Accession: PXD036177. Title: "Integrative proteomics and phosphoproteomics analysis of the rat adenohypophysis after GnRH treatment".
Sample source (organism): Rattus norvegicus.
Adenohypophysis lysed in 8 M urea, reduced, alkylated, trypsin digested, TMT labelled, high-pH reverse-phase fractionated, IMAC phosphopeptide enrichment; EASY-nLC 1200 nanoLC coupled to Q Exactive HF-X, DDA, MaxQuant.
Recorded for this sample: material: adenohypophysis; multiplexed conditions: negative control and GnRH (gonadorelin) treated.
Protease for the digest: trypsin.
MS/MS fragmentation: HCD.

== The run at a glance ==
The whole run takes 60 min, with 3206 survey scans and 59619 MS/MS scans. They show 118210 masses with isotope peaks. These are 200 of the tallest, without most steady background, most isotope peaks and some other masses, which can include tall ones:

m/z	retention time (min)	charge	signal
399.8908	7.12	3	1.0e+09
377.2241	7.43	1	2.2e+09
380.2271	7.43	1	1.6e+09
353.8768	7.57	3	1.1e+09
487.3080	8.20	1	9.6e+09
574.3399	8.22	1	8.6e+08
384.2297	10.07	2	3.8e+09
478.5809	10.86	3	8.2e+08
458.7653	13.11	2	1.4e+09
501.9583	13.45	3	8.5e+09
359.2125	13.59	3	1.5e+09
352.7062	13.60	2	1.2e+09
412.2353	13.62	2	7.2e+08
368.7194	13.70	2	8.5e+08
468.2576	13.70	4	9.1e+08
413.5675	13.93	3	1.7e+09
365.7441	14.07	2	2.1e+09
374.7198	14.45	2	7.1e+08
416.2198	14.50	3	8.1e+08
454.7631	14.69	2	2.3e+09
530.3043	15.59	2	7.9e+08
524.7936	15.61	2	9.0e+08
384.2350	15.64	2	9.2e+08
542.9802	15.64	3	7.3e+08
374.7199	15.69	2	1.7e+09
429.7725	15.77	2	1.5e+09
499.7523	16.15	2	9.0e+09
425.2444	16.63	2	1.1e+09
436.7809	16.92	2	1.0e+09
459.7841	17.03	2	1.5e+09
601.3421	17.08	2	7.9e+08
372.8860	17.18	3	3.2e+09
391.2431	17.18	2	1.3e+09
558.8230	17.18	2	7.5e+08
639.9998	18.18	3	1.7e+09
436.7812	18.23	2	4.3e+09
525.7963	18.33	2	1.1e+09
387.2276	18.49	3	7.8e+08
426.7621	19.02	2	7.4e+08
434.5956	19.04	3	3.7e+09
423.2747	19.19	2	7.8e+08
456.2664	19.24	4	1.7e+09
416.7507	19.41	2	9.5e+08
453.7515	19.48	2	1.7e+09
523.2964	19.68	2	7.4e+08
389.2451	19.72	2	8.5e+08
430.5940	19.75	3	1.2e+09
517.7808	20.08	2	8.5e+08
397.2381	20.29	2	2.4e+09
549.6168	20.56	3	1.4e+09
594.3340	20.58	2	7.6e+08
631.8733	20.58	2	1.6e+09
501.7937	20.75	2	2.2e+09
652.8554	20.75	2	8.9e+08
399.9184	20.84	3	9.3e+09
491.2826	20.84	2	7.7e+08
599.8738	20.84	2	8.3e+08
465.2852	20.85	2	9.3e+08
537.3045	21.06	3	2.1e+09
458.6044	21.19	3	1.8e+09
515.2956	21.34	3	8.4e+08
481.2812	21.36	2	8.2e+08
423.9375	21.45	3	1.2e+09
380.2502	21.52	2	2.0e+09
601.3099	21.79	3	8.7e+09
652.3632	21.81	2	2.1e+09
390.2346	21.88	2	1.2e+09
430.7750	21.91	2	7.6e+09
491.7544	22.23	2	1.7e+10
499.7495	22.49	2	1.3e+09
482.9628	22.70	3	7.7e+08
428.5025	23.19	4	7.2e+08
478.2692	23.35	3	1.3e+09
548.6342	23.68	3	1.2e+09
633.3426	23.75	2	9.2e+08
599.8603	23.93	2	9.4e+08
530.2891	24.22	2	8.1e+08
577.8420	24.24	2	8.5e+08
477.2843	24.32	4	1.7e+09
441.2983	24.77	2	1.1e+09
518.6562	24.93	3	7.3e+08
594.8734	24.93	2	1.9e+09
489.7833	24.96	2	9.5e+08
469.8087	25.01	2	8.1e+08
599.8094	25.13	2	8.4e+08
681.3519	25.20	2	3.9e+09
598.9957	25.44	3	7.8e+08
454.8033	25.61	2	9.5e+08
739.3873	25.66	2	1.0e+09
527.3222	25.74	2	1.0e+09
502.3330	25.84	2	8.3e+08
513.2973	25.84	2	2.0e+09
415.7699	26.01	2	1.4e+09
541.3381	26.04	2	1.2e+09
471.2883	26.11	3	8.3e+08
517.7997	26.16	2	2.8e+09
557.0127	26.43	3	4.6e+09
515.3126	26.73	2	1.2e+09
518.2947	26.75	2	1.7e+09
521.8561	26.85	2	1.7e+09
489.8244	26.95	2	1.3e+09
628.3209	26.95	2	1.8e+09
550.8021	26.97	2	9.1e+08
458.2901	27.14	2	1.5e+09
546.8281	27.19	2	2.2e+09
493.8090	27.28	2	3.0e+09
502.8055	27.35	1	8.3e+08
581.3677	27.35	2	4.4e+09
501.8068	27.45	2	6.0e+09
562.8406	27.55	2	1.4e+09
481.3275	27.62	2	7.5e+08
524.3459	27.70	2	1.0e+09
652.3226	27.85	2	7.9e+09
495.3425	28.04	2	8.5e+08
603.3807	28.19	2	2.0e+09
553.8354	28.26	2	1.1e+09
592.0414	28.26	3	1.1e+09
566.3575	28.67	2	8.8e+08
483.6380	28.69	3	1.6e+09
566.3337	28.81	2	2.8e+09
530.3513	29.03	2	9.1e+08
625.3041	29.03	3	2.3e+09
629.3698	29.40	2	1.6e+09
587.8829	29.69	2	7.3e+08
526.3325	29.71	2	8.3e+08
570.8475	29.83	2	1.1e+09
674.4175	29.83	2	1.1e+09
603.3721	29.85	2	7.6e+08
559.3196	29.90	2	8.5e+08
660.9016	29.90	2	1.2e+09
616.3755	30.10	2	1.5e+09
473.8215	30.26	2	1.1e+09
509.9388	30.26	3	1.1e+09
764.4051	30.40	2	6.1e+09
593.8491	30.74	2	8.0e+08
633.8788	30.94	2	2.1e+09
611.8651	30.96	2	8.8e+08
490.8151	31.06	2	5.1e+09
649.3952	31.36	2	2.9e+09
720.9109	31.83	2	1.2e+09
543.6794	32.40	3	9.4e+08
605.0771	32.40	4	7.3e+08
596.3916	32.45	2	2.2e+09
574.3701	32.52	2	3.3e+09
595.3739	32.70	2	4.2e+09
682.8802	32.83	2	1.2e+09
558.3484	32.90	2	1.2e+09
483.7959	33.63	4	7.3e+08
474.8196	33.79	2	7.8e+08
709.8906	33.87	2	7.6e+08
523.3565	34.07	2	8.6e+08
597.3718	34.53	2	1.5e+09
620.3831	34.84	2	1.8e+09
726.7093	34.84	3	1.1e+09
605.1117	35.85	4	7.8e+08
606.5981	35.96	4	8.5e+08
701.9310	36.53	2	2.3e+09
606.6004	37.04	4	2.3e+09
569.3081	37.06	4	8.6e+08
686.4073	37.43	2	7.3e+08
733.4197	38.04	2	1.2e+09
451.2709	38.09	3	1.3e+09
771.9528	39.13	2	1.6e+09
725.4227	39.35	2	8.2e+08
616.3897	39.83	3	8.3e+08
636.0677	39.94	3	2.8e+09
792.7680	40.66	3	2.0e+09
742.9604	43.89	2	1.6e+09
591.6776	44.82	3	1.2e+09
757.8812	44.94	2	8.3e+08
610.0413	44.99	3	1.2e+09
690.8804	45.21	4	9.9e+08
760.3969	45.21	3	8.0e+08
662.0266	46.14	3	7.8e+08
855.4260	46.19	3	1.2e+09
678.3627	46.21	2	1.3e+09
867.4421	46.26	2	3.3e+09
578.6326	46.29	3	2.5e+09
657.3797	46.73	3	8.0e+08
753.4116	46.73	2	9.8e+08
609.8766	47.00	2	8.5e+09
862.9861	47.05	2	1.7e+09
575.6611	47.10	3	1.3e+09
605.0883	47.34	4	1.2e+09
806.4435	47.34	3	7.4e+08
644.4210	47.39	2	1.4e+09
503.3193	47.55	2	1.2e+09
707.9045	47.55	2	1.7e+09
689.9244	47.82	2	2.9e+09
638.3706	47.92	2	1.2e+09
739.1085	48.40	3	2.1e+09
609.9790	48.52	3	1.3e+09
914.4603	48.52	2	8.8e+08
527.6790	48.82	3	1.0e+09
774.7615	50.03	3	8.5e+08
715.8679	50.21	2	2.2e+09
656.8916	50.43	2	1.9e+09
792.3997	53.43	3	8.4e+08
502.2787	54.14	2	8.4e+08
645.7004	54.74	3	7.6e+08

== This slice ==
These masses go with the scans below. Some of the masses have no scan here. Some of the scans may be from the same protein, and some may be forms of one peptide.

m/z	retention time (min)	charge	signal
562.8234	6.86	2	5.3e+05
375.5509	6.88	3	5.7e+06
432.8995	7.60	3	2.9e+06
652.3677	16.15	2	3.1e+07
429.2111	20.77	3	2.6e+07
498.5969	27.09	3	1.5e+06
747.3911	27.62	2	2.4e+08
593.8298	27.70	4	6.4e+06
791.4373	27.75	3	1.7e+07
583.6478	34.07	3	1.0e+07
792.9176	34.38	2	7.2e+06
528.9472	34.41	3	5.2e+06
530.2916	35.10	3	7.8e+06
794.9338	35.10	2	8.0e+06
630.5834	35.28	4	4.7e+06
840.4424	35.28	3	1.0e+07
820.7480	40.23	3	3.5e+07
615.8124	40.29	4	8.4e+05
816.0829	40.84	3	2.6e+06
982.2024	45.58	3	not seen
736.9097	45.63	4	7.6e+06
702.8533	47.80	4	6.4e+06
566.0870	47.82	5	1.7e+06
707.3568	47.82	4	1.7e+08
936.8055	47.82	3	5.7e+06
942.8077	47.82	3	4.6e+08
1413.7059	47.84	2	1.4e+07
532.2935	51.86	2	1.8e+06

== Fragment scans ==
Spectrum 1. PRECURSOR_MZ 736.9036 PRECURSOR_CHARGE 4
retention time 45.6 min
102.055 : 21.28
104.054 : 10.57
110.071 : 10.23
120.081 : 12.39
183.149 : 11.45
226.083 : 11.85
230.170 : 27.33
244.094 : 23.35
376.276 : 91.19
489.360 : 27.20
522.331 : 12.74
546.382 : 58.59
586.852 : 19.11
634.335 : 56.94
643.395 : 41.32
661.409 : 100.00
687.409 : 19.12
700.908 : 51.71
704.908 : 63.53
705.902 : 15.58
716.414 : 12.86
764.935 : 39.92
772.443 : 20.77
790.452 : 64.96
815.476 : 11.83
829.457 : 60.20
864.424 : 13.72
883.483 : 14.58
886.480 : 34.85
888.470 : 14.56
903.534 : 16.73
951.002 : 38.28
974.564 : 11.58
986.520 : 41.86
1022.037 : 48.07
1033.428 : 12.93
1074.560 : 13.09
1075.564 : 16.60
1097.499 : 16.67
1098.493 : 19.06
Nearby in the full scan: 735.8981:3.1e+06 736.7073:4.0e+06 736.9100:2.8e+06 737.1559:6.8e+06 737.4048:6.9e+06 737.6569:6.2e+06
Fragment assignments: y1 = 376.28, y2 = 489.36, y3 = 546.38, b5++ = 522.33, b6++ = 586.85, b7++ = 643.40, b8++ = 700.91, b9++ = 764.94, b10++ = 829.46, b11++ = 886.48, b12++ = 951.00, b13++ = 986.52, b14++ = 1022.04, y5-NH3 = 772.44, int DQ = 244.09, imm E = 102.06, intact tag = 230.17
Ranked matches:
#1 [TMT6plex]-VDK[TMT6plex]IEELDQENEAALENGIK[TMT6plex] (90%)
Protein: Matrin-3 (Matr3, P43244)

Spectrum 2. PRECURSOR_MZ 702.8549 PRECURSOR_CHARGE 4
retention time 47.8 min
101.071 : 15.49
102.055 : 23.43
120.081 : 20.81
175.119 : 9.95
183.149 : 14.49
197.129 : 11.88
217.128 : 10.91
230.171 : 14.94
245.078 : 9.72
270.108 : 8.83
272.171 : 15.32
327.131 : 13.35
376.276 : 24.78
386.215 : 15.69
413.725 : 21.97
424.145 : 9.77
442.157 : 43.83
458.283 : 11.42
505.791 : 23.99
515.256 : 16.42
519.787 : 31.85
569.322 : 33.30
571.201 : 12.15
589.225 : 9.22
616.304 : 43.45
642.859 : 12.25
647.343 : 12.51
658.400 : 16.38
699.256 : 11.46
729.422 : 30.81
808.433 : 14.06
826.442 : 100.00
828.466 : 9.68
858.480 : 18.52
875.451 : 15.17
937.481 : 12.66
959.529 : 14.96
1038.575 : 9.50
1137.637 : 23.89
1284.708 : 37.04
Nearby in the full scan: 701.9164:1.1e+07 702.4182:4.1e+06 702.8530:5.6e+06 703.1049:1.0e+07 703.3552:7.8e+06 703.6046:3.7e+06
Fragment assignments: y1 = 175.12, y2 = 272.17, y3 = 386.22, y4 = 515.26, y5 = 616.30, y7 = 826.44, y7++ = 413.73, y8 = 937.48, b2 = 458.28, b4 = 658.40, b5 = 729.42, b6 = 858.48, b7 = 959.53, y7-H2O = 808.43, b8-H2O = 1038.58, b9-H2O = 1137.64, b10-H2O = 1284.71, int PV = 197.13, int DE = 245.08, imm E = 102.06, imm F = 120.08, intact tag = 230.17
Ranked matches:
#1 [TMT6plex]-LDLSAETPVFPGNGDEQ[Ammonia-loss]PLTENPR (50%)
#2 [TMT6plex]-LDLSAETPVFPGN[Ammonia-loss]GDEQPLTENPR (20%)
Protein: Pro-opiomelanocortin (Pomc, P01194), if the peptide is right

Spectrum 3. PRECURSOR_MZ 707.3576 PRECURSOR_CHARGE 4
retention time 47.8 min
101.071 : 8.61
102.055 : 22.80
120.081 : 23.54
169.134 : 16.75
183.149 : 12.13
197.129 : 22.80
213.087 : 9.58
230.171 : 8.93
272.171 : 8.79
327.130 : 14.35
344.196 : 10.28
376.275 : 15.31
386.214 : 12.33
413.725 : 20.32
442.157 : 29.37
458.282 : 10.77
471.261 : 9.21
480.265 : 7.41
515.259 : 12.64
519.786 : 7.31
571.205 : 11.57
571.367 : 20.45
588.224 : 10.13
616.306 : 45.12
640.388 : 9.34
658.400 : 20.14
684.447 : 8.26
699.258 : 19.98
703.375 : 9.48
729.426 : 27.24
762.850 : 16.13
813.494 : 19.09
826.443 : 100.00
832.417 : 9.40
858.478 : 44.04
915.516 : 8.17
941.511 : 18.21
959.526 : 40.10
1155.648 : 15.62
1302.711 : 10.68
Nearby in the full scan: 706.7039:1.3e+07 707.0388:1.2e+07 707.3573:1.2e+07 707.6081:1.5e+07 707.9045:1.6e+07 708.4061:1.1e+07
Fragment assignments: y2 = 272.17, y3 = 386.21, y4 = 515.26, y5 = 616.31, y7 = 826.44, y7++ = 413.73, y14++ = 762.85, b2 = 458.28, b3 = 571.37, b4 = 658.40, b6 = 858.48, b7 = 959.53, b9 = 1155.65, b10 = 1302.71, b4-H2O = 640.39, b7-H2O = 941.51, int PV-CO = 169.13, int PV = 197.13, int PGN[Deamidated]G = 327.13, int PVF = 344.20, int PGN[Deamidated]GD = 442.16, imm Q = 101.07, imm E = 102.06, imm F = 120.08, intact tag = 230.17
Ranked matches:
#1 [TMT6plex]-LDLSAETPVFPGN[Deamidated]GDEQPLTENPR (85%)
Protein: Pro-opiomelanocortin (Pomc, P01194)

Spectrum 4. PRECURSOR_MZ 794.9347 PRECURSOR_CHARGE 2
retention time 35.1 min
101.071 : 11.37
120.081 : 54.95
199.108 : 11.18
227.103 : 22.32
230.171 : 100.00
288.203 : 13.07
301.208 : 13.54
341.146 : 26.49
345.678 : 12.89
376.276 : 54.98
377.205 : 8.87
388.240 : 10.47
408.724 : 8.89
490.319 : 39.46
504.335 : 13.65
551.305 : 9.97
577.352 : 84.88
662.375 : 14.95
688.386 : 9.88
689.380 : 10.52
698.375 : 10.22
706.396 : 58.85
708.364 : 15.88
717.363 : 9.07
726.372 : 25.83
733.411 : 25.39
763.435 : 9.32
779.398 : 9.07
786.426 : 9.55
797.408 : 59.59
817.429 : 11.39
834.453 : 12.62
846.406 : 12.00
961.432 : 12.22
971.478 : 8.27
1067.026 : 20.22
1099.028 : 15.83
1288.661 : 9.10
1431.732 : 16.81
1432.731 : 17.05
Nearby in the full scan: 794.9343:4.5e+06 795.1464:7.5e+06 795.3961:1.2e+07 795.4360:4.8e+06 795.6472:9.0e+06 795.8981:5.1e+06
Fragment assignments: y1 = 376.28, y2 = 504.34, y4 = 763.44, y8 = 1288.66, b1 = 301.21, b2 = 388.24, b3 = 551.31, b4 = 698.38, prec-NH3++ = 786.43, imm Q = 101.07, imm F = 120.08, intact tag = 230.17
Ranked matches:
#1 [TMT6plex]-ASYFQC[Carbamidomethyl]VQK[TMT6plex] (99%)
Protein: G1/S-specific cyclin-D3 (Ccnd3, M0R5N2)
Apparently also in the isolation window: [TMT6plex]-M[Oxidation]FTTAPENVDK[TMT6plex]EDEDFQESNK[TMT6plex], 4+, precursor 795.15. Ions: y2 = 490.32, y3 = 577.35, y4 = 706.40, b4 = 726.37, b5 = 797.41, y5 = 834.45

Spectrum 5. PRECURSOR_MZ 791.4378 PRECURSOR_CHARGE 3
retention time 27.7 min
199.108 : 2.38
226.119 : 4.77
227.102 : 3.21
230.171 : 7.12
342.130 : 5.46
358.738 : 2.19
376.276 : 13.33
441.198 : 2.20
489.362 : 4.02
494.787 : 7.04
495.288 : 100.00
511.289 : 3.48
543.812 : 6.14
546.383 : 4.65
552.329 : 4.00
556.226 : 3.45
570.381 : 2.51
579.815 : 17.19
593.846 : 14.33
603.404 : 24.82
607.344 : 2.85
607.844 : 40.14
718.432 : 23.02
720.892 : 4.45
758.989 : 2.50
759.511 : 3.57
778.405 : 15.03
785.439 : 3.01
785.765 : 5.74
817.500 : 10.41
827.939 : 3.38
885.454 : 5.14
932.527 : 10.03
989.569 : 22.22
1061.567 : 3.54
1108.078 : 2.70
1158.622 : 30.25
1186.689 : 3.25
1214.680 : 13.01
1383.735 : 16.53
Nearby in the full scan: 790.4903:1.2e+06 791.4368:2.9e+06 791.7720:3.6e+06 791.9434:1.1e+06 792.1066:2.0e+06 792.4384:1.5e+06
Fragment assignments: y1 = 376.28, y2 = 489.36, y3 = 546.38, y4 = 603.40, y5 = 718.43, y6 = 817.50, y7 = 932.53, y8 = 1061.57, y9 = 1158.62, y9++ = 579.82, y11 = 1383.74, b2++ = 358.74, b5 = 989.57, b5++ = 495.29, b6++ = 543.81, b7 = 1214.68, b7++ = 607.84, b9++ = 720.89, b10++ = 778.41, b11++ = 827.94, b12++ = 885.45, a3 = 759.51, a7 = 1186.69, prec-H2O+++ = 785.44, prec-NH3+++ = 785.77, int PE-CO = 199.11, int PQ = 226.12, int PE = 227.10, int PED = 342.13, int PEDV = 441.20, int PEDVD = 556.23, intact tag = 230.17
Ranked matches:
#1 [TMT6plex]-K[TMT6plex]EASDPQPEDVDGGLK[TMT6plex] (99%)
Protein: F-actin-capping protein subunit alpha-1 (Capza1, B2GUZ5)

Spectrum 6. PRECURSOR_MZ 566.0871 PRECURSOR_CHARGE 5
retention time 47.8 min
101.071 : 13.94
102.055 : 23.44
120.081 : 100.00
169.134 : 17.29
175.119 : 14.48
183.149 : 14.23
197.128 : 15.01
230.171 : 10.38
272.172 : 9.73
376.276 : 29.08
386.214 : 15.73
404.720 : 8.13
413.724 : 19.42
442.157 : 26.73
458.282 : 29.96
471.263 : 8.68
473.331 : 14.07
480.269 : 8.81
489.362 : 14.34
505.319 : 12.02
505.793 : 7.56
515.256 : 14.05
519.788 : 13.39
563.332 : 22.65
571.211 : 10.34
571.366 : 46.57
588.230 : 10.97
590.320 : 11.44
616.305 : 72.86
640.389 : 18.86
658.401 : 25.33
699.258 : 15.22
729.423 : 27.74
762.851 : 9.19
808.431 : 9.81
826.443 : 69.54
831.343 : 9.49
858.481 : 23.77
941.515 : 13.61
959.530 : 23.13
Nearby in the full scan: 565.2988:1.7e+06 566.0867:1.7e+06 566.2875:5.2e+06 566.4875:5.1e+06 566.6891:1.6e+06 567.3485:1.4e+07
Same neutral mass as scan 3, in a different charge state and at about the same time. Shared peaks include scan 3's b7, y2, y3, y4, y5, y7, y7++ and y14++.
Fragment assignments: y1 = 175.12, y2 = 272.17, y3 = 386.21, y4 = 515.26, y5 = 616.31, y7 = 826.44, y7++ = 413.72, y14++ = 762.85, b2 = 458.28, b3 = 571.37, b4 = 658.40, b6 = 858.48, b7 = 959.53, y7-H2O = 808.43, y7-H2O++ = 404.72, b4-H2O = 640.39, b7-H2O = 941.52, int PV-CO = 169.13, int PV = 197.13, int PGN[Deamidated]GD = 442.16, imm Q = 101.07, imm E = 102.06, imm F = 120.08, intact tag = 230.17
Ranked matches:
#1 [TMT6plex]-LDLSAETPVFPGN[Deamidated]GDEQPLTENPR (85%)
#2 [TMT6plex]-LDLSAETPVFPGNGDEQ[Deamidated]PLTENPR (5%)
Protein: Pro-opiomelanocortin (Pomc, P01194)

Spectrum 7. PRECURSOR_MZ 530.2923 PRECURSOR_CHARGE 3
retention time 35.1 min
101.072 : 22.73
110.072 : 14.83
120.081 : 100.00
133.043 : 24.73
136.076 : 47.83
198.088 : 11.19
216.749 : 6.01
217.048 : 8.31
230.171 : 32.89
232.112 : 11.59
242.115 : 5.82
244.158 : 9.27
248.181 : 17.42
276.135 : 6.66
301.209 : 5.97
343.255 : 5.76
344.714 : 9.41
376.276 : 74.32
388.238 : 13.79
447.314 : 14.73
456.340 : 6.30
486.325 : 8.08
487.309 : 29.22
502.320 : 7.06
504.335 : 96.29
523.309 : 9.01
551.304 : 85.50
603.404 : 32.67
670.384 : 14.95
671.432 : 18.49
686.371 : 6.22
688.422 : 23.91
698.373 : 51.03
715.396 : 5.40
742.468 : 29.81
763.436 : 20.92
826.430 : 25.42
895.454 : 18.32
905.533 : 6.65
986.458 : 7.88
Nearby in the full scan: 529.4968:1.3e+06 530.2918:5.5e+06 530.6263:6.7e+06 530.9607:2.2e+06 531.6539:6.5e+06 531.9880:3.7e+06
Same neutral mass as scan 4, in a different charge state and at about the same time. Recurring here: that scan's b1, b2, b3, b4, y1, y2 and y4.
Fragment assignments: y1 = 376.28, y2 = 504.34, y3 = 603.40, y4 = 763.44, b1 = 301.21, b2 = 388.24, b3 = 551.30, b4 = 698.37, b5 = 826.43, b6 = 986.46, y2-H2O = 486.33, y2-NH3 = 487.31, y2-NH3++ = 244.16, a3 = 523.31, int FQ = 276.14, imm Q = 101.07, imm F = 120.08, imm C(cam) = 133.04, imm Y = 136.08, intact tag = 230.17
Ranked matches:
#1 [TMT6plex]-ASYFQC[Carbamidomethyl]VQK[TMT6plex] (99%)
Protein: G1/S-specific cyclin-D3 (Ccnd3, M0R5N2)

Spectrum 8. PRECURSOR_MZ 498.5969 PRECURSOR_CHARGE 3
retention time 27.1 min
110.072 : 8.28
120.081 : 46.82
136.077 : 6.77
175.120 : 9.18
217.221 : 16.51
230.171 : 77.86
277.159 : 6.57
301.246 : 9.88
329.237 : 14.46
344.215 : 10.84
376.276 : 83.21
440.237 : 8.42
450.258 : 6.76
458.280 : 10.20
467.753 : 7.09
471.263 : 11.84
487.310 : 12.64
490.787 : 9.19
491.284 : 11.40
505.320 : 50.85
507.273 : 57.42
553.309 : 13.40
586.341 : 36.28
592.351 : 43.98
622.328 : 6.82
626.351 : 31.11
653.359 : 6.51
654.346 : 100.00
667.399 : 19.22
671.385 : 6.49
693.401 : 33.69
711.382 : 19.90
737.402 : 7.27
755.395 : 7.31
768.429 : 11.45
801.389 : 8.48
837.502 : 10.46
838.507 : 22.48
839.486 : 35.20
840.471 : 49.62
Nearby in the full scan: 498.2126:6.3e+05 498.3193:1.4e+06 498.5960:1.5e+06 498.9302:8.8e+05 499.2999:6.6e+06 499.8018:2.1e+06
Fragment assignments: y1 = 376.28, y2 = 505.32, y3 = 592.35, y4 = 693.40, b2 = 450.26, b3 = 507.27, b4 = 654.35, b5 = 801.39, y2-H2O = 487.31, a4 = 626.35, imm F = 120.08, imm Y = 136.08, intact tag = 230.17
Ranked matches:
#1 [TMT6plex]-YGGFM[Oxidation]TSEK[TMT6plex] (99%)
Protein: Pro-opiomelanocortin (Pomc, P01194)

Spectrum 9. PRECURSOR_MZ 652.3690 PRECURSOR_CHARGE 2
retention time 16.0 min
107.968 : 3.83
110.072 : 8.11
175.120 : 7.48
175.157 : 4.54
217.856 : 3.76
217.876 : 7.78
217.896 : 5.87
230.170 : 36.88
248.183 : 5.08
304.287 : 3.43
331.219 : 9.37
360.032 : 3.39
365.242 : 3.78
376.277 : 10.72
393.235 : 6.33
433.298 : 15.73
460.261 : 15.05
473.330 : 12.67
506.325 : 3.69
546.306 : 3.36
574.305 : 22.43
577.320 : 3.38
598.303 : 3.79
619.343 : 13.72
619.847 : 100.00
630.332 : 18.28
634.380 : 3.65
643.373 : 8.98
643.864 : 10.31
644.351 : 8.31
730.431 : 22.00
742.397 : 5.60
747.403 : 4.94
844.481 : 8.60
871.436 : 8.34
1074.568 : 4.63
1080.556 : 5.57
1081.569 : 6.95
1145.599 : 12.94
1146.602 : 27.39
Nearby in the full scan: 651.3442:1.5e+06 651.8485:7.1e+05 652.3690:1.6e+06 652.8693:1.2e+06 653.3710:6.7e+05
Fragment assignments: y1 = 376.28, y2 = 433.30, y5 = 730.43, y6 = 844.48, b1 = 331.22, b2 = 460.26, b3 = 574.31, b5 = 742.40, b6 = 871.44, a3 = 546.31, intact tag = 230.17
Ranked matches:
#1 [TMT6plex]-TENPAEGK[TMT6plex] (99%)
Protein: Matrin-3 (Matr3, P43244)

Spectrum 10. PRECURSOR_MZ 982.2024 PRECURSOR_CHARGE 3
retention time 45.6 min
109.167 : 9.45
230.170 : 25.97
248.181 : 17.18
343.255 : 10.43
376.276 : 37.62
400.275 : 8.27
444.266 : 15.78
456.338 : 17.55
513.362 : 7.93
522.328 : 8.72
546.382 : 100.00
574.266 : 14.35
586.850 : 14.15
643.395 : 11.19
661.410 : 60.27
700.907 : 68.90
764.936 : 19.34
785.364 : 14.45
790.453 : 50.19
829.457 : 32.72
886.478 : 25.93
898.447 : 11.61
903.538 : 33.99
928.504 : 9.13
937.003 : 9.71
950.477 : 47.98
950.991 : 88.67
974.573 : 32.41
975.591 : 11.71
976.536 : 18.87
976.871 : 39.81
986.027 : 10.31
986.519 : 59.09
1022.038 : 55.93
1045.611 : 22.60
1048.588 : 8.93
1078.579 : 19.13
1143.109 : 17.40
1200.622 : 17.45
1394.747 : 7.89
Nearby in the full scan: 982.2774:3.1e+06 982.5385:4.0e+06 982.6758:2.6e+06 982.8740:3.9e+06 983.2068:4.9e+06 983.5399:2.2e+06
Same neutral mass as scan 1, at another charge and at about the same time. Recurring here: scan 1's b9++, b10++, b11++, b12++, b13++, b14++, y1 and y3.
Fragment assignments: y1 = 376.28, y3 = 546.38, b2 = 444.27, b5++ = 522.33, b6++ = 586.85, b7++ = 643.40, b8++ = 700.91, b9++ = 764.94, b10++ = 829.46, b11++ = 886.48, b12++ = 950.99, b13++ = 986.52, b14++ = 1022.04, b15++ = 1078.58, b16++ = 1143.11, prec-NH3+++ = 976.54, intact tag = 230.17, prec-NH3+++ isotope = 976.87
Ranked matches:
#1 [TMT6plex]-VDK[TMT6plex]IEELDQENEAALENGIK[TMT6plex] (90%)
Protein: Matrin-3 (Matr3, P43244)

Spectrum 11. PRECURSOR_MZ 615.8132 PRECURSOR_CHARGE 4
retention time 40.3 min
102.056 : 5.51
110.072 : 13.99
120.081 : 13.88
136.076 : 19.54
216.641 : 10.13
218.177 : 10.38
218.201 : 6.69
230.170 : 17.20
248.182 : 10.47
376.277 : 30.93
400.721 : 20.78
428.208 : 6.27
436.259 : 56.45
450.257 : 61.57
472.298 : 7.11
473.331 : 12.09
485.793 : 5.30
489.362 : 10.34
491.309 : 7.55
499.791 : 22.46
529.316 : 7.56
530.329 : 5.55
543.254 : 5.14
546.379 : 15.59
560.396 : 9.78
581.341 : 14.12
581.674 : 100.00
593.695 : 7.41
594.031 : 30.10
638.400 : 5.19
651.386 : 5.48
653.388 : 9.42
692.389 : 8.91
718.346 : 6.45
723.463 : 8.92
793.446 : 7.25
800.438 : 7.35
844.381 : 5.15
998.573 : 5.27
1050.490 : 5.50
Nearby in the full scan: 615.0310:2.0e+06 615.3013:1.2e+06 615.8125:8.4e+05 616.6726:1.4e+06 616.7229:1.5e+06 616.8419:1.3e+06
Fragment assignments: y7 = 718.35, y8++ = 428.21, y10++ = 543.25, b2 = 472.30, b3 = 529.32, b4 = 692.39, b7 = 1050.49, imm E = 102.06, imm H = 110.07, imm Y = 136.08, intact tag = 230.17
Ranked matches:
#1 [TMT6plex]-IEGYDDQVLITEHGDLGNSR (90%)
Protein: F-actin-capping protein subunit alpha-1 (Capza1, B2GUZ5)

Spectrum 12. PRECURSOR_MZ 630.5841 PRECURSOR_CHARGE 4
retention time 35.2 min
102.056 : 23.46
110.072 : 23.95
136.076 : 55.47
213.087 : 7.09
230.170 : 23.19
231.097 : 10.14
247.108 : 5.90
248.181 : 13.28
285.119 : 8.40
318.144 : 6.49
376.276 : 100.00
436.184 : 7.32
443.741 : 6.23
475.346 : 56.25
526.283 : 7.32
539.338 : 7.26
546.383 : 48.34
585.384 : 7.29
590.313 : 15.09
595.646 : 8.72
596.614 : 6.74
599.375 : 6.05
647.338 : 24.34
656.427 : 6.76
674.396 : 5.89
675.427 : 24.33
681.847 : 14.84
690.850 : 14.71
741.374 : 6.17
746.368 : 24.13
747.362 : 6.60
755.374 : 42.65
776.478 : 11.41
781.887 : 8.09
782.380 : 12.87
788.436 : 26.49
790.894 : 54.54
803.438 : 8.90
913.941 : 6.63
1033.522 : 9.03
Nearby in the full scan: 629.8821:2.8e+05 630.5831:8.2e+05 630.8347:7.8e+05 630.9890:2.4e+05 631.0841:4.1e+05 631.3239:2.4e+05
Fragment assignments: y1 = 376.28, y2 = 475.35, y3 = 546.38, y4 = 675.43, y5 = 776.48, b3 = 585.38, b4 = 656.43, b7++ = 526.28, b8++ = 590.31, b9++ = 647.34, b10++ = 690.85, b11++ = 755.37, b12++ = 790.89, b10-H2O++ = 681.85, b11-H2O++ = 746.37, b12-H2O++ = 781.89, b12-NH3++ = 782.38, b14-H2O++ = 913.94, int TE-H2O = 213.09, int TE = 231.10, imm E = 102.06, imm H = 110.07, imm Y = 136.08, intact tag = 230.17
Ranked matches:
#1 [TMT6plex]-LLEAHEEQNSEAYTEAVK[TMT6plex] (99%)
Protein: Beta-soluble NSF attachment protein (Napb, P85969)

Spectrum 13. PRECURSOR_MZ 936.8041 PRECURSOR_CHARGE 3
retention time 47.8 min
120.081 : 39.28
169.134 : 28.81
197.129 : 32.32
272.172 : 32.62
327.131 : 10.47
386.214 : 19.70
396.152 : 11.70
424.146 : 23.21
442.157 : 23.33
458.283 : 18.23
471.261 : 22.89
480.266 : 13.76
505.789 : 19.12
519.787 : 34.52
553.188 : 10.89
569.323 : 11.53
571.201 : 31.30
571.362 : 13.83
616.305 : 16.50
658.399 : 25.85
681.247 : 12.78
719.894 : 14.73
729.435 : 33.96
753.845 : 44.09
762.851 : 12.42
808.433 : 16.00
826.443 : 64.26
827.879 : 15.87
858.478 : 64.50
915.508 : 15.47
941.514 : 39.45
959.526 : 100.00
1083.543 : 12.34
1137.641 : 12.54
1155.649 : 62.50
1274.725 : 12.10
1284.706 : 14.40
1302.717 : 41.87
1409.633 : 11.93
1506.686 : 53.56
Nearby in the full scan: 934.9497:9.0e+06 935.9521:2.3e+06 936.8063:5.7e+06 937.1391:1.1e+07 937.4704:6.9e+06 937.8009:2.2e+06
Compared with scan 6, the neutral mass is about 18.01 Da lighter. The peaks in common include scan 6's b3, b4, b6, b7, y2, y3, y5 and y7. Moved by the same mass, divided by the ion's charge: scan 6's y14++ to 753.85.
Fragment assignments: y2 = 272.17, y3 = 386.21, y5 = 616.31, y7 = 826.44, y9 = 1083.54, y13 = 1409.63, y14 = 1506.69, y14++ = 753.85, b2 = 458.28, b3 = 571.36, b4 = 658.40, b5 = 729.44, b6 = 858.48, b7 = 959.53, b9 = 1155.65, b10 = 1302.72, y7-H2O = 808.43, b7-H2O = 941.51, b9-H2O = 1137.64, b10-H2O = 1284.71, a10 = 1274.73, int PV-CO = 169.13, int PV = 197.13, int PGN[Ammonia-loss]GD = 424.15, int PGN[Ammonia-loss]GDE = 553.19, imm F = 120.08
Ranked matches:
#1 [TMT6plex]-LDLSAETPVFPGN[Ammonia-loss]GDEQPLTENPR (70%)
Protein: Pro-opiomelanocortin (Pomc, P01194), if the peptide is right

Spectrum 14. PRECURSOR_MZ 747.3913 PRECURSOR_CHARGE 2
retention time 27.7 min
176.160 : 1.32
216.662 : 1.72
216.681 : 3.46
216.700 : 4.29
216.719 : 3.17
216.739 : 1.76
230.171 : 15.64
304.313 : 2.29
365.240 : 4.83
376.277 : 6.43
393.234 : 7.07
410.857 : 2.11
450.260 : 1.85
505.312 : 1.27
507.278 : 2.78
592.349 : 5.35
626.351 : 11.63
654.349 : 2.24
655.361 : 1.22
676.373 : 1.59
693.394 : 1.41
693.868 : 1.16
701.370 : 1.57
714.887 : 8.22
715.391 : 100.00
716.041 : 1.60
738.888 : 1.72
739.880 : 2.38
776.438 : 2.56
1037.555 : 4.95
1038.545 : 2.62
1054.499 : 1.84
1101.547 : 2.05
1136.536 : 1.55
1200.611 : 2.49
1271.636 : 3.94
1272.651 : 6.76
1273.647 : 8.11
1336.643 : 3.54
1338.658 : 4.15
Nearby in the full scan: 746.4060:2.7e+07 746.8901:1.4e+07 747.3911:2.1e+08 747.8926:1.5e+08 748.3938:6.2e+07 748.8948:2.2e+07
The same neutral mass as scan 8, in a different charge state. Shared peaks include scan 8's b2, b3, b4, y1, y2, y3 and y4.
Fragment assignments: y1 = 376.28, y2 = 505.31, y3 = 592.35, y4 = 693.39, y8 = 1101.55, b1 = 393.23, b2 = 450.26, b3 = 507.28, b4 = 654.35, y4-NH3 = 676.37, y5-CH4SO = 776.44, y8-CH4SO = 1037.56, b8-CH4SO = 1054.50, a1 = 365.24, a4 = 626.35, prec-CH4SO++ = 715.39, prec-NH3++ = 738.89, intact tag = 230.17
Ranked matches:
#1 [TMT6plex]-YGGFM[Oxidation]TSEK[TMT6plex] (99%)
Protein: Pro-opiomelanocortin (Pomc, P01194)

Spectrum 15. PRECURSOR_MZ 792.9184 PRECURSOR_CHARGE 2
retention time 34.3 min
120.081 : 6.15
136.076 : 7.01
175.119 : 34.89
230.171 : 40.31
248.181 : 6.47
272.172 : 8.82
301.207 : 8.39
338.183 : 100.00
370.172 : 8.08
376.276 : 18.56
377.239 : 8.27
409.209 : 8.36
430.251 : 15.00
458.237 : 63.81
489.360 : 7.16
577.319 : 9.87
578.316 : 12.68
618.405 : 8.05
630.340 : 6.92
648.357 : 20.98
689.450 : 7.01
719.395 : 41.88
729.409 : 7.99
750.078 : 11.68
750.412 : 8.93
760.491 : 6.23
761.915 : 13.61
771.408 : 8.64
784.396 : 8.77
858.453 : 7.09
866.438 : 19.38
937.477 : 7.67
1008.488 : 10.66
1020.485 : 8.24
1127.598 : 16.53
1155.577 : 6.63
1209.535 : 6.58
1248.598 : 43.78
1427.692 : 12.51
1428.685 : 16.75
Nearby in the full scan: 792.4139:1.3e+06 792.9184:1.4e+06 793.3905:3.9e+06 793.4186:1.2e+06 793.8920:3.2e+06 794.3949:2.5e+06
Fragment assignments: y1 = 175.12, y4 = 458.24, y8 = 866.44, y9 = 937.48, y11 = 1155.58, b1 = 301.21, b2 = 430.25, b3 = 577.32, b4 = 648.36, b5 = 719.40, b9 = 1127.60, y3-NH3 = 370.17, b4-H2O = 630.34, prec-NH3++ = 784.40, int PPVD = 409.21, imm F = 120.08, intact tag = 230.17
Ranked matches:
#1 [TMT6plex]-AEFAAPPVDAPDR (99%)
Protein: Exosome complex component RRP43 (Exosc8, A6JVC8)

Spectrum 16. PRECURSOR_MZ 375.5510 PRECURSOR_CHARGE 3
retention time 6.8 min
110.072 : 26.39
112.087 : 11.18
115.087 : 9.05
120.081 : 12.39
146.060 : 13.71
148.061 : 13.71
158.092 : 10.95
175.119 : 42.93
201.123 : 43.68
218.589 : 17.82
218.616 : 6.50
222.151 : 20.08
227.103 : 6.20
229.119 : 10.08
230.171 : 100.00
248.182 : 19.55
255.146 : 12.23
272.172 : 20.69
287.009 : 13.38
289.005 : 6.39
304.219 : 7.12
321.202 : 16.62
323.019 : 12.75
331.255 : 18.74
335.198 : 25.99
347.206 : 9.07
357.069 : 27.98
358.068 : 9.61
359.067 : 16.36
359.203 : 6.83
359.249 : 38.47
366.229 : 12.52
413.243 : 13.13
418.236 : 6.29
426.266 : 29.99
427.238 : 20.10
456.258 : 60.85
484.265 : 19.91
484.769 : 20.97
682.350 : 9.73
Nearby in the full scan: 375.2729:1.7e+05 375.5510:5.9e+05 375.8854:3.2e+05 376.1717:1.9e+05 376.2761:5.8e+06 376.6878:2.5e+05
Fragment assignments: y1 = 175.12, y2 = 272.17, y3 = 359.20, y4 = 456.26, y6 = 682.35, b2++ = 222.15, b4++ = 335.20, b6++ = 427.24, y1-NH3 = 158.09, y2-NH3 = 255.15, b2-NH3 = 426.27, b6-H2O++ = 418.24, imm R-NH3 = 112.09, intact tag = 230.17
Ranked matches:
#1 [TMT6plex]-GRPEPSPR (99%)
Protein: Pro-opiomelanocortin (Pomc, P01194)

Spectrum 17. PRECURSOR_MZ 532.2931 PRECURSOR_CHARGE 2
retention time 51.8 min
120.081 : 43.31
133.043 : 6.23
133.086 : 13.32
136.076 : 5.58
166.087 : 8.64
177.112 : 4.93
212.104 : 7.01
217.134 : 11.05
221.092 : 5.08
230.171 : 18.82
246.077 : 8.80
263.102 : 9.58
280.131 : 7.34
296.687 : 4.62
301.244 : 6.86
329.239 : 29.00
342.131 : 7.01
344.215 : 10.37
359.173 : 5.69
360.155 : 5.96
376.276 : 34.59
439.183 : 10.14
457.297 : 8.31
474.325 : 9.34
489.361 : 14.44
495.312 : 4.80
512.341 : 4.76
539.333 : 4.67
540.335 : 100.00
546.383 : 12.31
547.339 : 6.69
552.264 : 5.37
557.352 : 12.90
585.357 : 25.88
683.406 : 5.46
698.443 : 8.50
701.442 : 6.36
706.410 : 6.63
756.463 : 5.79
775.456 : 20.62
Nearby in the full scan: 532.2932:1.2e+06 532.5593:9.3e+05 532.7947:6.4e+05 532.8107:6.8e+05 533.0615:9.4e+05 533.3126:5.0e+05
Fragment assignments: y1 = 166.09, y2 = 280.13, b1 = 329.24, b3 = 540.34, y2-NH3 = 263.10, a1 = 301.24, a3 = 512.34, int NPF = 359.17, imm F = 120.08, intact tag = 230.17
Ranked matches:
#1 [TMT6plex]-VPNPFNF (90%)
Protein: Schlafen family member 13 (Slfn13, Q5U311)

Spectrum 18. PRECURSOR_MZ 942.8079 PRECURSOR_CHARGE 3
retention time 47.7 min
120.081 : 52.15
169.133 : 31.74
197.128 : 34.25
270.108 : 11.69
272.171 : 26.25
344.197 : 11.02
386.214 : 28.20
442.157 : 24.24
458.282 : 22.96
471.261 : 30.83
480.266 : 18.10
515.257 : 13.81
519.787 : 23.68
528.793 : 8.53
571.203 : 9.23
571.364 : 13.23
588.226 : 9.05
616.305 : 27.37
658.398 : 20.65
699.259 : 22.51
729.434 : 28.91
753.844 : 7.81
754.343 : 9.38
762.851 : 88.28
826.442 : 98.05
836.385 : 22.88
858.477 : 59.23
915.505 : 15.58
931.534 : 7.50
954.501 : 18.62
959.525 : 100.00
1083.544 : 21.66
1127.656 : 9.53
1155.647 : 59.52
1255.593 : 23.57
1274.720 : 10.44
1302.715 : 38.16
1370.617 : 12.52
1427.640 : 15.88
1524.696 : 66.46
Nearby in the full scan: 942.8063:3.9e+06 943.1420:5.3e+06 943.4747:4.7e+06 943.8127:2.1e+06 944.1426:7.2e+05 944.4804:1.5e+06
Same neutral mass as scan 3, in a different charge state and at about the same time. Shared peaks include scan 3's b9, b10, y2, y3, y4, y5, y7 and y14++.
Fragment assignments: y2 = 272.17, y3 = 386.21, y4 = 515.26, y5 = 616.31, y7 = 826.44, y8 = 954.50, y9 = 1083.54, y11 = 1255.59, y12 = 1370.62, y13 = 1427.64, y14 = 1524.70, y14++ = 762.85, y15++ = 836.39, b2 = 458.28, b3 = 571.36, b4 = 658.40, b5 = 729.43, b6 = 858.48, b7 = 959.53, b9 = 1155.65, b10 = 1302.72, y14-H2O++ = 753.84, y14-NH3++ = 754.34, a7 = 931.53, a9 = 1127.66, a10 = 1274.72, int PV-CO = 169.13, int PV = 197.13, int PGN[Deamidated] = 270.11, int PVF = 344.20, int PGN[Deamidated]GD = 442.16, int PGN[Deamidated]GDE = 571.20, imm F = 120.08
Ranked matches:
#1 [TMT6plex]-LDLSAETPVFPGN[Deamidated]GDEQPLTENPR (98%)
Protein: Pro-opiomelanocortin (Pomc, P01194)

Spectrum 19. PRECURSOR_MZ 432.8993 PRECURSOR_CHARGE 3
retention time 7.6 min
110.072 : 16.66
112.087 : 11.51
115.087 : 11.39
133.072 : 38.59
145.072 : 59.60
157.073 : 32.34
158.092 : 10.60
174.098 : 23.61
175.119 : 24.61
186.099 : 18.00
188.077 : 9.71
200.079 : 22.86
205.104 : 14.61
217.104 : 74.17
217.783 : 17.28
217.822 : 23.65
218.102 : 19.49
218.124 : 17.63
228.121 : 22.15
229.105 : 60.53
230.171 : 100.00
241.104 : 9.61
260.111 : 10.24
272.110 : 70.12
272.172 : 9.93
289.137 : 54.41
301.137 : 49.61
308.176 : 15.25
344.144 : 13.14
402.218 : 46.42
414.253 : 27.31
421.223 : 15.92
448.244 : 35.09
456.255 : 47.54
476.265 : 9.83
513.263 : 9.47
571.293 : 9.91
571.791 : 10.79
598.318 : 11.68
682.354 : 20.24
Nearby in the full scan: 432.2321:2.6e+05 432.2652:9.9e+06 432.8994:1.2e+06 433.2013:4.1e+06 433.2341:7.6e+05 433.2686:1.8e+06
Against scan 16, the neutral mass is about 172.04 Da heavier. Recurring here: scan 16's y1, y2, y4 and y6. Shifted by that mass, divided by the ion's charge: scan 16's b2++ to 308.18 (b4++ here), b4++ to 421.22 (b6++ here), b6++ to 513.26 (b8++ here).
Fragment assignments: y1 = 175.12, y2 = 272.17, y4 = 456.26, y6 = 682.35, y8++ = 448.24, b2 = 402.22, b4++ = 308.18, b6++ = 421.22, b8++ = 513.26, y1-NH3 = 158.09, b4-NH3 = 598.32, imm R-NH3 = 112.09, intact tag = 230.17
Ranked matches:
#1 [TMT6plex]-GDGRPEPSPR (98%)
Protein: Pro-opiomelanocortin (Pomc, P01194)

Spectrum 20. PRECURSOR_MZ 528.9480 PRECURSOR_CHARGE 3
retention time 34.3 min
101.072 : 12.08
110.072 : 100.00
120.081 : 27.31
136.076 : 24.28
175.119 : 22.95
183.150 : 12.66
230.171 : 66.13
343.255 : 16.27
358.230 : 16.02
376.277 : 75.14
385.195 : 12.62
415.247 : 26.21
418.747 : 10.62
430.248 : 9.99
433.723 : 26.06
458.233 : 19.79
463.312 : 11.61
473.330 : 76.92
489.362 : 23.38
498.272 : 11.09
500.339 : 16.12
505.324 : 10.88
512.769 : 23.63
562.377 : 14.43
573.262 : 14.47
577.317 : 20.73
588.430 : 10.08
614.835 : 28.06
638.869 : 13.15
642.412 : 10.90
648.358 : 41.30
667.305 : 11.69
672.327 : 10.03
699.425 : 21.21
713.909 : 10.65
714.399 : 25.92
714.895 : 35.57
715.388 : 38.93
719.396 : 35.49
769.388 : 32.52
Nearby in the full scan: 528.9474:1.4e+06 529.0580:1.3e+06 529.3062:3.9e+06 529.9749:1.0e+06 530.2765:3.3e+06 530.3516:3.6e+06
Same neutral mass as scan 15, in a different charge state and at about the same time. Shared peaks include that scan's b2, b3, b4, b5, y1 and y4.
Fragment assignments: y1 = 175.12, y4 = 458.23, y5 = 573.26, y6 = 672.33, y7 = 769.39, y7++ = 385.20, y8++ = 433.72, b2 = 430.25, b3 = 577.32, b4 = 648.36, b5 = 719.40, imm F = 120.08, intact tag = 230.17
Ranked matches:
#1 [TMT6plex]-AEFAAPPVDAPDR (99%)
Protein: Exosome complex component RRP43 (Exosc8, A6JVC8)

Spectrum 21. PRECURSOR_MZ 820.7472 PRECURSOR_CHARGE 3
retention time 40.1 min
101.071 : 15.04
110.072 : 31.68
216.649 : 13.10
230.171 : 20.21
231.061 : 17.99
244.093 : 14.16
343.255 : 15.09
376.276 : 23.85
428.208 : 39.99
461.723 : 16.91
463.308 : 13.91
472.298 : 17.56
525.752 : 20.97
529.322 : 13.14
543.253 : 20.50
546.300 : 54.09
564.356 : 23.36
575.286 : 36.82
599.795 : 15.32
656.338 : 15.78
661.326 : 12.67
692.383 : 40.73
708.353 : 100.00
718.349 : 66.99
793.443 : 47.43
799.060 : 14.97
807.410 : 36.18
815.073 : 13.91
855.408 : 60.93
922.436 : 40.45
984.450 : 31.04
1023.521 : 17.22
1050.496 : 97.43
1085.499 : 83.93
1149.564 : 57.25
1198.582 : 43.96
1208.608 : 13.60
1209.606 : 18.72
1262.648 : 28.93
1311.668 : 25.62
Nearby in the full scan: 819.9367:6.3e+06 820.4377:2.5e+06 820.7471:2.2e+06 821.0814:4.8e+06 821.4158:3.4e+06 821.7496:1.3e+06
The same neutral mass as scan 11, in a different charge state and at about the same time. Recurring here: that scan's b2, b3, b4, b7, y7, y8++ and y10++.
Fragment assignments: y5 = 546.30, y6 = 661.33, y7 = 718.35, y8 = 855.41, y8++ = 428.21, y9 = 984.45, y10 = 1085.50, y10++ = 543.25, y11 = 1198.58, y11++ = 599.80, y12 = 1311.67, y12++ = 656.34, b1 = 343.26, b2 = 472.30, b3 = 529.32, b4 = 692.38, b5 = 807.41, b6 = 922.44, b7 = 1050.50, b8 = 1149.56, b9 = 1262.65, prec-NH3+++ = 815.07, int DD = 231.06, int DQ = 244.09, imm Q = 101.07, imm H = 110.07, intact tag = 230.17
Ranked matches:
#1 [TMT6plex]-IEGYDDQVLITEHGDLGNSR (99%)
Protein: F-actin-capping protein subunit alpha-1 (Capza1, B2GUZ5)

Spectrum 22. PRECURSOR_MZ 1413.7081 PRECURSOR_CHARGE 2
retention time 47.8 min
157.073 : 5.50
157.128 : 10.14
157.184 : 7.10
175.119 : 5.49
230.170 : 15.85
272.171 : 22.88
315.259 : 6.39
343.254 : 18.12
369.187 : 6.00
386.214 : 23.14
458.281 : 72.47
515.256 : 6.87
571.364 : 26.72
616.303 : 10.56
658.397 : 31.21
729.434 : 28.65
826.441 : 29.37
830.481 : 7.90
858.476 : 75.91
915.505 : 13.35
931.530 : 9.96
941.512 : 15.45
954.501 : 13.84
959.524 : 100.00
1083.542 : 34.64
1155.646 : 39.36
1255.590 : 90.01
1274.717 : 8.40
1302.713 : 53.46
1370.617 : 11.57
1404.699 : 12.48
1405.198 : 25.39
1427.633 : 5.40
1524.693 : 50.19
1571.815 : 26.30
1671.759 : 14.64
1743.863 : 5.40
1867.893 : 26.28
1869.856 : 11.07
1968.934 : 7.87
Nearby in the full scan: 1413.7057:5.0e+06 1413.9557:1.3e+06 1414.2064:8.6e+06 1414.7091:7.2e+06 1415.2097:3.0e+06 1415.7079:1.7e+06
Same neutral mass as scan 18, in a different charge state and at about the same time. The peaks in common include that scan's y5, y7, y8, y9, y11, y12, y13 and y14.
Fragment assignments: y1 = 175.12, y2 = 272.17, y3 = 386.21, y4 = 515.26, y5 = 616.30, y7 = 826.44, y8 = 954.50, y9 = 1083.54, y11 = 1255.59, y12 = 1370.62, y13 = 1427.63, y14 = 1524.69, y15 = 1671.76, y17 = 1867.89, y18 = 1968.93, b1 = 343.25, b2 = 458.28, b3 = 571.36, b4 = 658.40, b5 = 729.43, b6 = 858.48, b7 = 959.52, b9 = 1155.65, b10 = 1302.71, b13 = 1571.82, b15 = 1743.86, y3-NH3 = 369.19, b7-H2O = 941.51, a1 = 315.26, a6 = 830.48, a7 = 931.53, a10 = 1274.72, prec-H2O++ = 1404.70, prec-NH3++ = 1405.20, intact tag = 230.17
Ranked matches:
#1 [TMT6plex]-LDLSAETPVFPGN[Deamidated]GDEQPLTENPR (99%)
Protein: Pro-opiomelanocortin (Pomc, P01194)

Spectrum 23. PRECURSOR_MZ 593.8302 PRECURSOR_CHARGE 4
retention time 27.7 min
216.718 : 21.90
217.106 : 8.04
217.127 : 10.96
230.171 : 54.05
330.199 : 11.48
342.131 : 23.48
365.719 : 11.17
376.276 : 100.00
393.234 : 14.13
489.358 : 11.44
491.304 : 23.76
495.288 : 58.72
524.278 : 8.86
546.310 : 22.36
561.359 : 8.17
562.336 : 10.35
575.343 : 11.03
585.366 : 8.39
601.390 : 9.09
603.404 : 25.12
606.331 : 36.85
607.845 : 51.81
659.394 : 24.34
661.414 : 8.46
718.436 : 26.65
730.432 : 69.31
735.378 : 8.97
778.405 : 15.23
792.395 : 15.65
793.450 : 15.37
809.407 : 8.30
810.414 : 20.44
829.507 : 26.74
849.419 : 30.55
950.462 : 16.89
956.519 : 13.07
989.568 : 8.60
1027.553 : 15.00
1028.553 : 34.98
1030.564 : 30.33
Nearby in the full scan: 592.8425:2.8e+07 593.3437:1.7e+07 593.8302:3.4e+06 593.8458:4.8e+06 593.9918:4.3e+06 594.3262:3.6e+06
Same neutral mass as scan 5, in a different charge state and at about the same time. The peaks in common include that scan's b5, b5++, b7++, b10++, y1, y2, y4 and y5.
Fragment assignments: y1 = 376.28, y2 = 489.36, y4 = 603.40, y5 = 718.44, b5 = 989.57, b5++ = 495.29, b7++ = 607.85, b10++ = 778.41, int PED = 342.13, intact tag = 230.17
Ranked matches:
#1 [TMT6plex]-K[TMT6plex]EASDPQPEDVDGGLK[TMT6plex] (90%)
Protein: F-actin-capping protein subunit alpha-1 (Capza1, B2GUZ5)

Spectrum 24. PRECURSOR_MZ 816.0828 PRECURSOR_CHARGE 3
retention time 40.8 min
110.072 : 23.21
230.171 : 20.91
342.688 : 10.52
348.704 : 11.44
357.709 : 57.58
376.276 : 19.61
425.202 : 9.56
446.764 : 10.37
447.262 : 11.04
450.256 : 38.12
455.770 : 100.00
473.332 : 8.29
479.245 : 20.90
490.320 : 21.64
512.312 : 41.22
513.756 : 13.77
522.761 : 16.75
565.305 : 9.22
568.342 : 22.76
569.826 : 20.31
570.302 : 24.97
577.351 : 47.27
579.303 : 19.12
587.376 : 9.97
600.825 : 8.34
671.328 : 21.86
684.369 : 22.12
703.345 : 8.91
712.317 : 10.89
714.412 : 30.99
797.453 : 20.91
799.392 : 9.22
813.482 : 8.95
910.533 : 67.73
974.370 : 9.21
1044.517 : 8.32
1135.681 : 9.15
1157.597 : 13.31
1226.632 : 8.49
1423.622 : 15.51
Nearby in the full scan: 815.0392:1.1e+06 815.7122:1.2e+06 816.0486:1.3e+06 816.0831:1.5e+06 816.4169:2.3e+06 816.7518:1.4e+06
Fragment assignments: y1 = 376.28, y2 = 490.32, y3 = 577.35, y4 = 714.41, y4++ = 357.71, y5 = 813.48, y6 = 910.53, y6++ = 455.77, y7++ = 512.31, y8++ = 569.83, b2 = 450.26, b4 = 684.37, b4++ = 342.69, b5 = 797.45, b6++ = 479.25, b7 = 1044.52, b7++ = 522.76, b8 = 1157.60, b8++ = 579.30, b10 = 1423.62, b10++ = 712.32, y4-H2O++ = 348.70, y6-H2O++ = 446.76, b7-H2O++ = 513.76, b8-H2O++ = 570.30, imm H = 110.07, intact tag = 230.17, y6-H2O++ isotope = 447.26
Ranked matches:
#1 [TMT6plex]-GYPHLC[Carbamidomethyl]SIC[Trioxidation]DLPVHSNK[TMT6plex] (90%)
Protein: Matrin-3 (Matr3, P43244)

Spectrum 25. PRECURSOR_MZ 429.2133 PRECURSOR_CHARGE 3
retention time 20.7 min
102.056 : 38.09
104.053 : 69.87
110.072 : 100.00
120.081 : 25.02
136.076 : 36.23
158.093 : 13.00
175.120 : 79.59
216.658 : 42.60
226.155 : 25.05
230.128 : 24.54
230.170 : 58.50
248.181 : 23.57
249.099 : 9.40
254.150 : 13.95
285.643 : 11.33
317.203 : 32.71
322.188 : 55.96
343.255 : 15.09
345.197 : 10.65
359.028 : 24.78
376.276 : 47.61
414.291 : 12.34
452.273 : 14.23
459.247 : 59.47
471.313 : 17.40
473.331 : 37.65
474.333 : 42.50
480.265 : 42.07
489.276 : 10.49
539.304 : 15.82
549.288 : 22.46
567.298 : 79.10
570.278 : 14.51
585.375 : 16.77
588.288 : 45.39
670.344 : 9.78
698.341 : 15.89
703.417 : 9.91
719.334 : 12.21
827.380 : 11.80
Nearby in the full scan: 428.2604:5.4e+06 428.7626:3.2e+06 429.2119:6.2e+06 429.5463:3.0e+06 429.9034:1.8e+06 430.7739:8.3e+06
Fragment assignments: y1 = 175.12, y2 = 322.19, y3 = 459.25, y3++ = 230.13, y4 = 588.29, y5 = 719.33, b1 = 317.20, b2 = 480.27, b3 = 567.30, b4 = 698.34, b5 = 827.38, y1-NH3 = 158.09, y4-H2O = 570.28, y4-H2O++ = 285.64, b3-H2O = 549.29, a2 = 452.27, a3 = 539.30, a4 = 670.34, imm E = 102.06, imm M = 104.05, imm H = 110.07, imm F = 120.08, imm Y = 136.08, intact tag = 230.17
Ranked matches:
#1 [TMT6plex]-SYSMEHFR (99%)
Protein: Pro-opiomelanocortin (Pomc, P01194)

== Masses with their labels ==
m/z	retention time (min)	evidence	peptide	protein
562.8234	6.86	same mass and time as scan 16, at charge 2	[TMT6plex]-GRPEPSPR	Pomc
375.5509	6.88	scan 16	[TMT6plex]-GRPEPSPR	Pomc
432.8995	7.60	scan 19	[TMT6plex]-GDGRPEPSPR	Pomc
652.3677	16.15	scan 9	[TMT6plex]-TENPAEGK[TMT6plex]	Matr3
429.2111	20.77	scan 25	[TMT6plex]-SYSMEHFR	Pomc
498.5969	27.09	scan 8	[TMT6plex]-YGGFM[Oxidation]TSEK[TMT6plex]	Pomc
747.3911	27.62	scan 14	[TMT6plex]-YGGFM[Oxidation]TSEK[TMT6plex]	Pomc
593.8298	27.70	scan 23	[TMT6plex]-K[TMT6plex]EASDPQPEDVDGGLK[TMT6plex]	Capza1
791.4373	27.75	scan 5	[TMT6plex]-K[TMT6plex]EASDPQPEDVDGGLK[TMT6plex]	Capza1
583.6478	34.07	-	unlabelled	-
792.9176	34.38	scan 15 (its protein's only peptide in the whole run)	[TMT6plex]-AEFAAPPVDAPDR	Exosc8 (rests on one peptide)
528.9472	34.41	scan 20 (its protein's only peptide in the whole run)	[TMT6plex]-AEFAAPPVDAPDR	Exosc8 (rests on one peptide)
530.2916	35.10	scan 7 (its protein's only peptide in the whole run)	[TMT6plex]-ASYFQC[Carbamidomethyl]VQK[TMT6plex]	Ccnd3 (rests on one peptide)
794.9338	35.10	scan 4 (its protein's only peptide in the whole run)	[TMT6plex]-ASYFQC[Carbamidomethyl]VQK[TMT6plex]	Ccnd3 (rests on one peptide)
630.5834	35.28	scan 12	[TMT6plex]-LLEAHEEQNSEAYTEAVK[TMT6plex]	Napb
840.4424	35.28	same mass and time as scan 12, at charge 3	[TMT6plex]-LLEAHEEQNSEAYTEAVK[TMT6plex]	Napb
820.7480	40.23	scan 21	[TMT6plex]-IEGYDDQVLITEHGDLGNSR	Capza1
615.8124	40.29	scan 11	[TMT6plex]-IEGYDDQVLITEHGDLGNSR	Capza1
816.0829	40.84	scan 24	[TMT6plex]-GYPHLC[Carbamidomethyl]SIC[Trioxidation]DLPVHSNK[TMT6plex]	Matr3
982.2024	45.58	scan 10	[TMT6plex]-VDK[TMT6plex]IEELDQENEAALENGIK[TMT6plex]	Matr3
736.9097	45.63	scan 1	[TMT6plex]-VDK[TMT6plex]IEELDQENEAALENGIK[TMT6plex]	Matr3
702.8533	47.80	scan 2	[TMT6plex]-LDLSAETPVFPGNGDEQ[Ammonia-loss]PLTENPR (only a guess)	Pomc, if the peptide is right
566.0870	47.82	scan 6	[TMT6plex]-LDLSAETPVFPGN[Deamidated]GDEQPLTENPR	Pomc
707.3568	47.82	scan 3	[TMT6plex]-LDLSAETPVFPGN[Deamidated]GDEQPLTENPR	Pomc
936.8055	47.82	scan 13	[TMT6plex]-LDLSAETPVFPGN[Ammonia-loss]GDEQPLTENPR (uncertain)	Pomc, if the peptide is right
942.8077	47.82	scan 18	[TMT6plex]-LDLSAETPVFPGN[Deamidated]GDEQPLTENPR	Pomc
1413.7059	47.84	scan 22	[TMT6plex]-LDLSAETPVFPGN[Deamidated]GDEQPLTENPR	Pomc
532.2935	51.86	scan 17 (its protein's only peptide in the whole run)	[TMT6plex]-VPNPFNF	Slfn13 (rests on one peptide)

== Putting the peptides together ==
- Scans 1, 9, 10 and 24: 3 peptides of Matrin-3 (Matr3, P43244). These scans cover residues 288-304, 618-625 and 715-734 of its 845 residues.
- Scans 3, 6, 8, 14, 16, 18, 19, 22 and 25: 5 peptides of Pro-opiomelanocortin (Pomc, P01194). These scans cover residues 52-75, 110-119, 124-131 and 205-213 of its 235 residues. Scans 2 and 13 may belong here too.
- Scans 5, 11, 21 and 23: 2 peptides of F-actin-capping protein subunit alpha-1 (Capza1, B2GUZ5). These scans cover residues 67-86 and 103-118 of its 286 residues.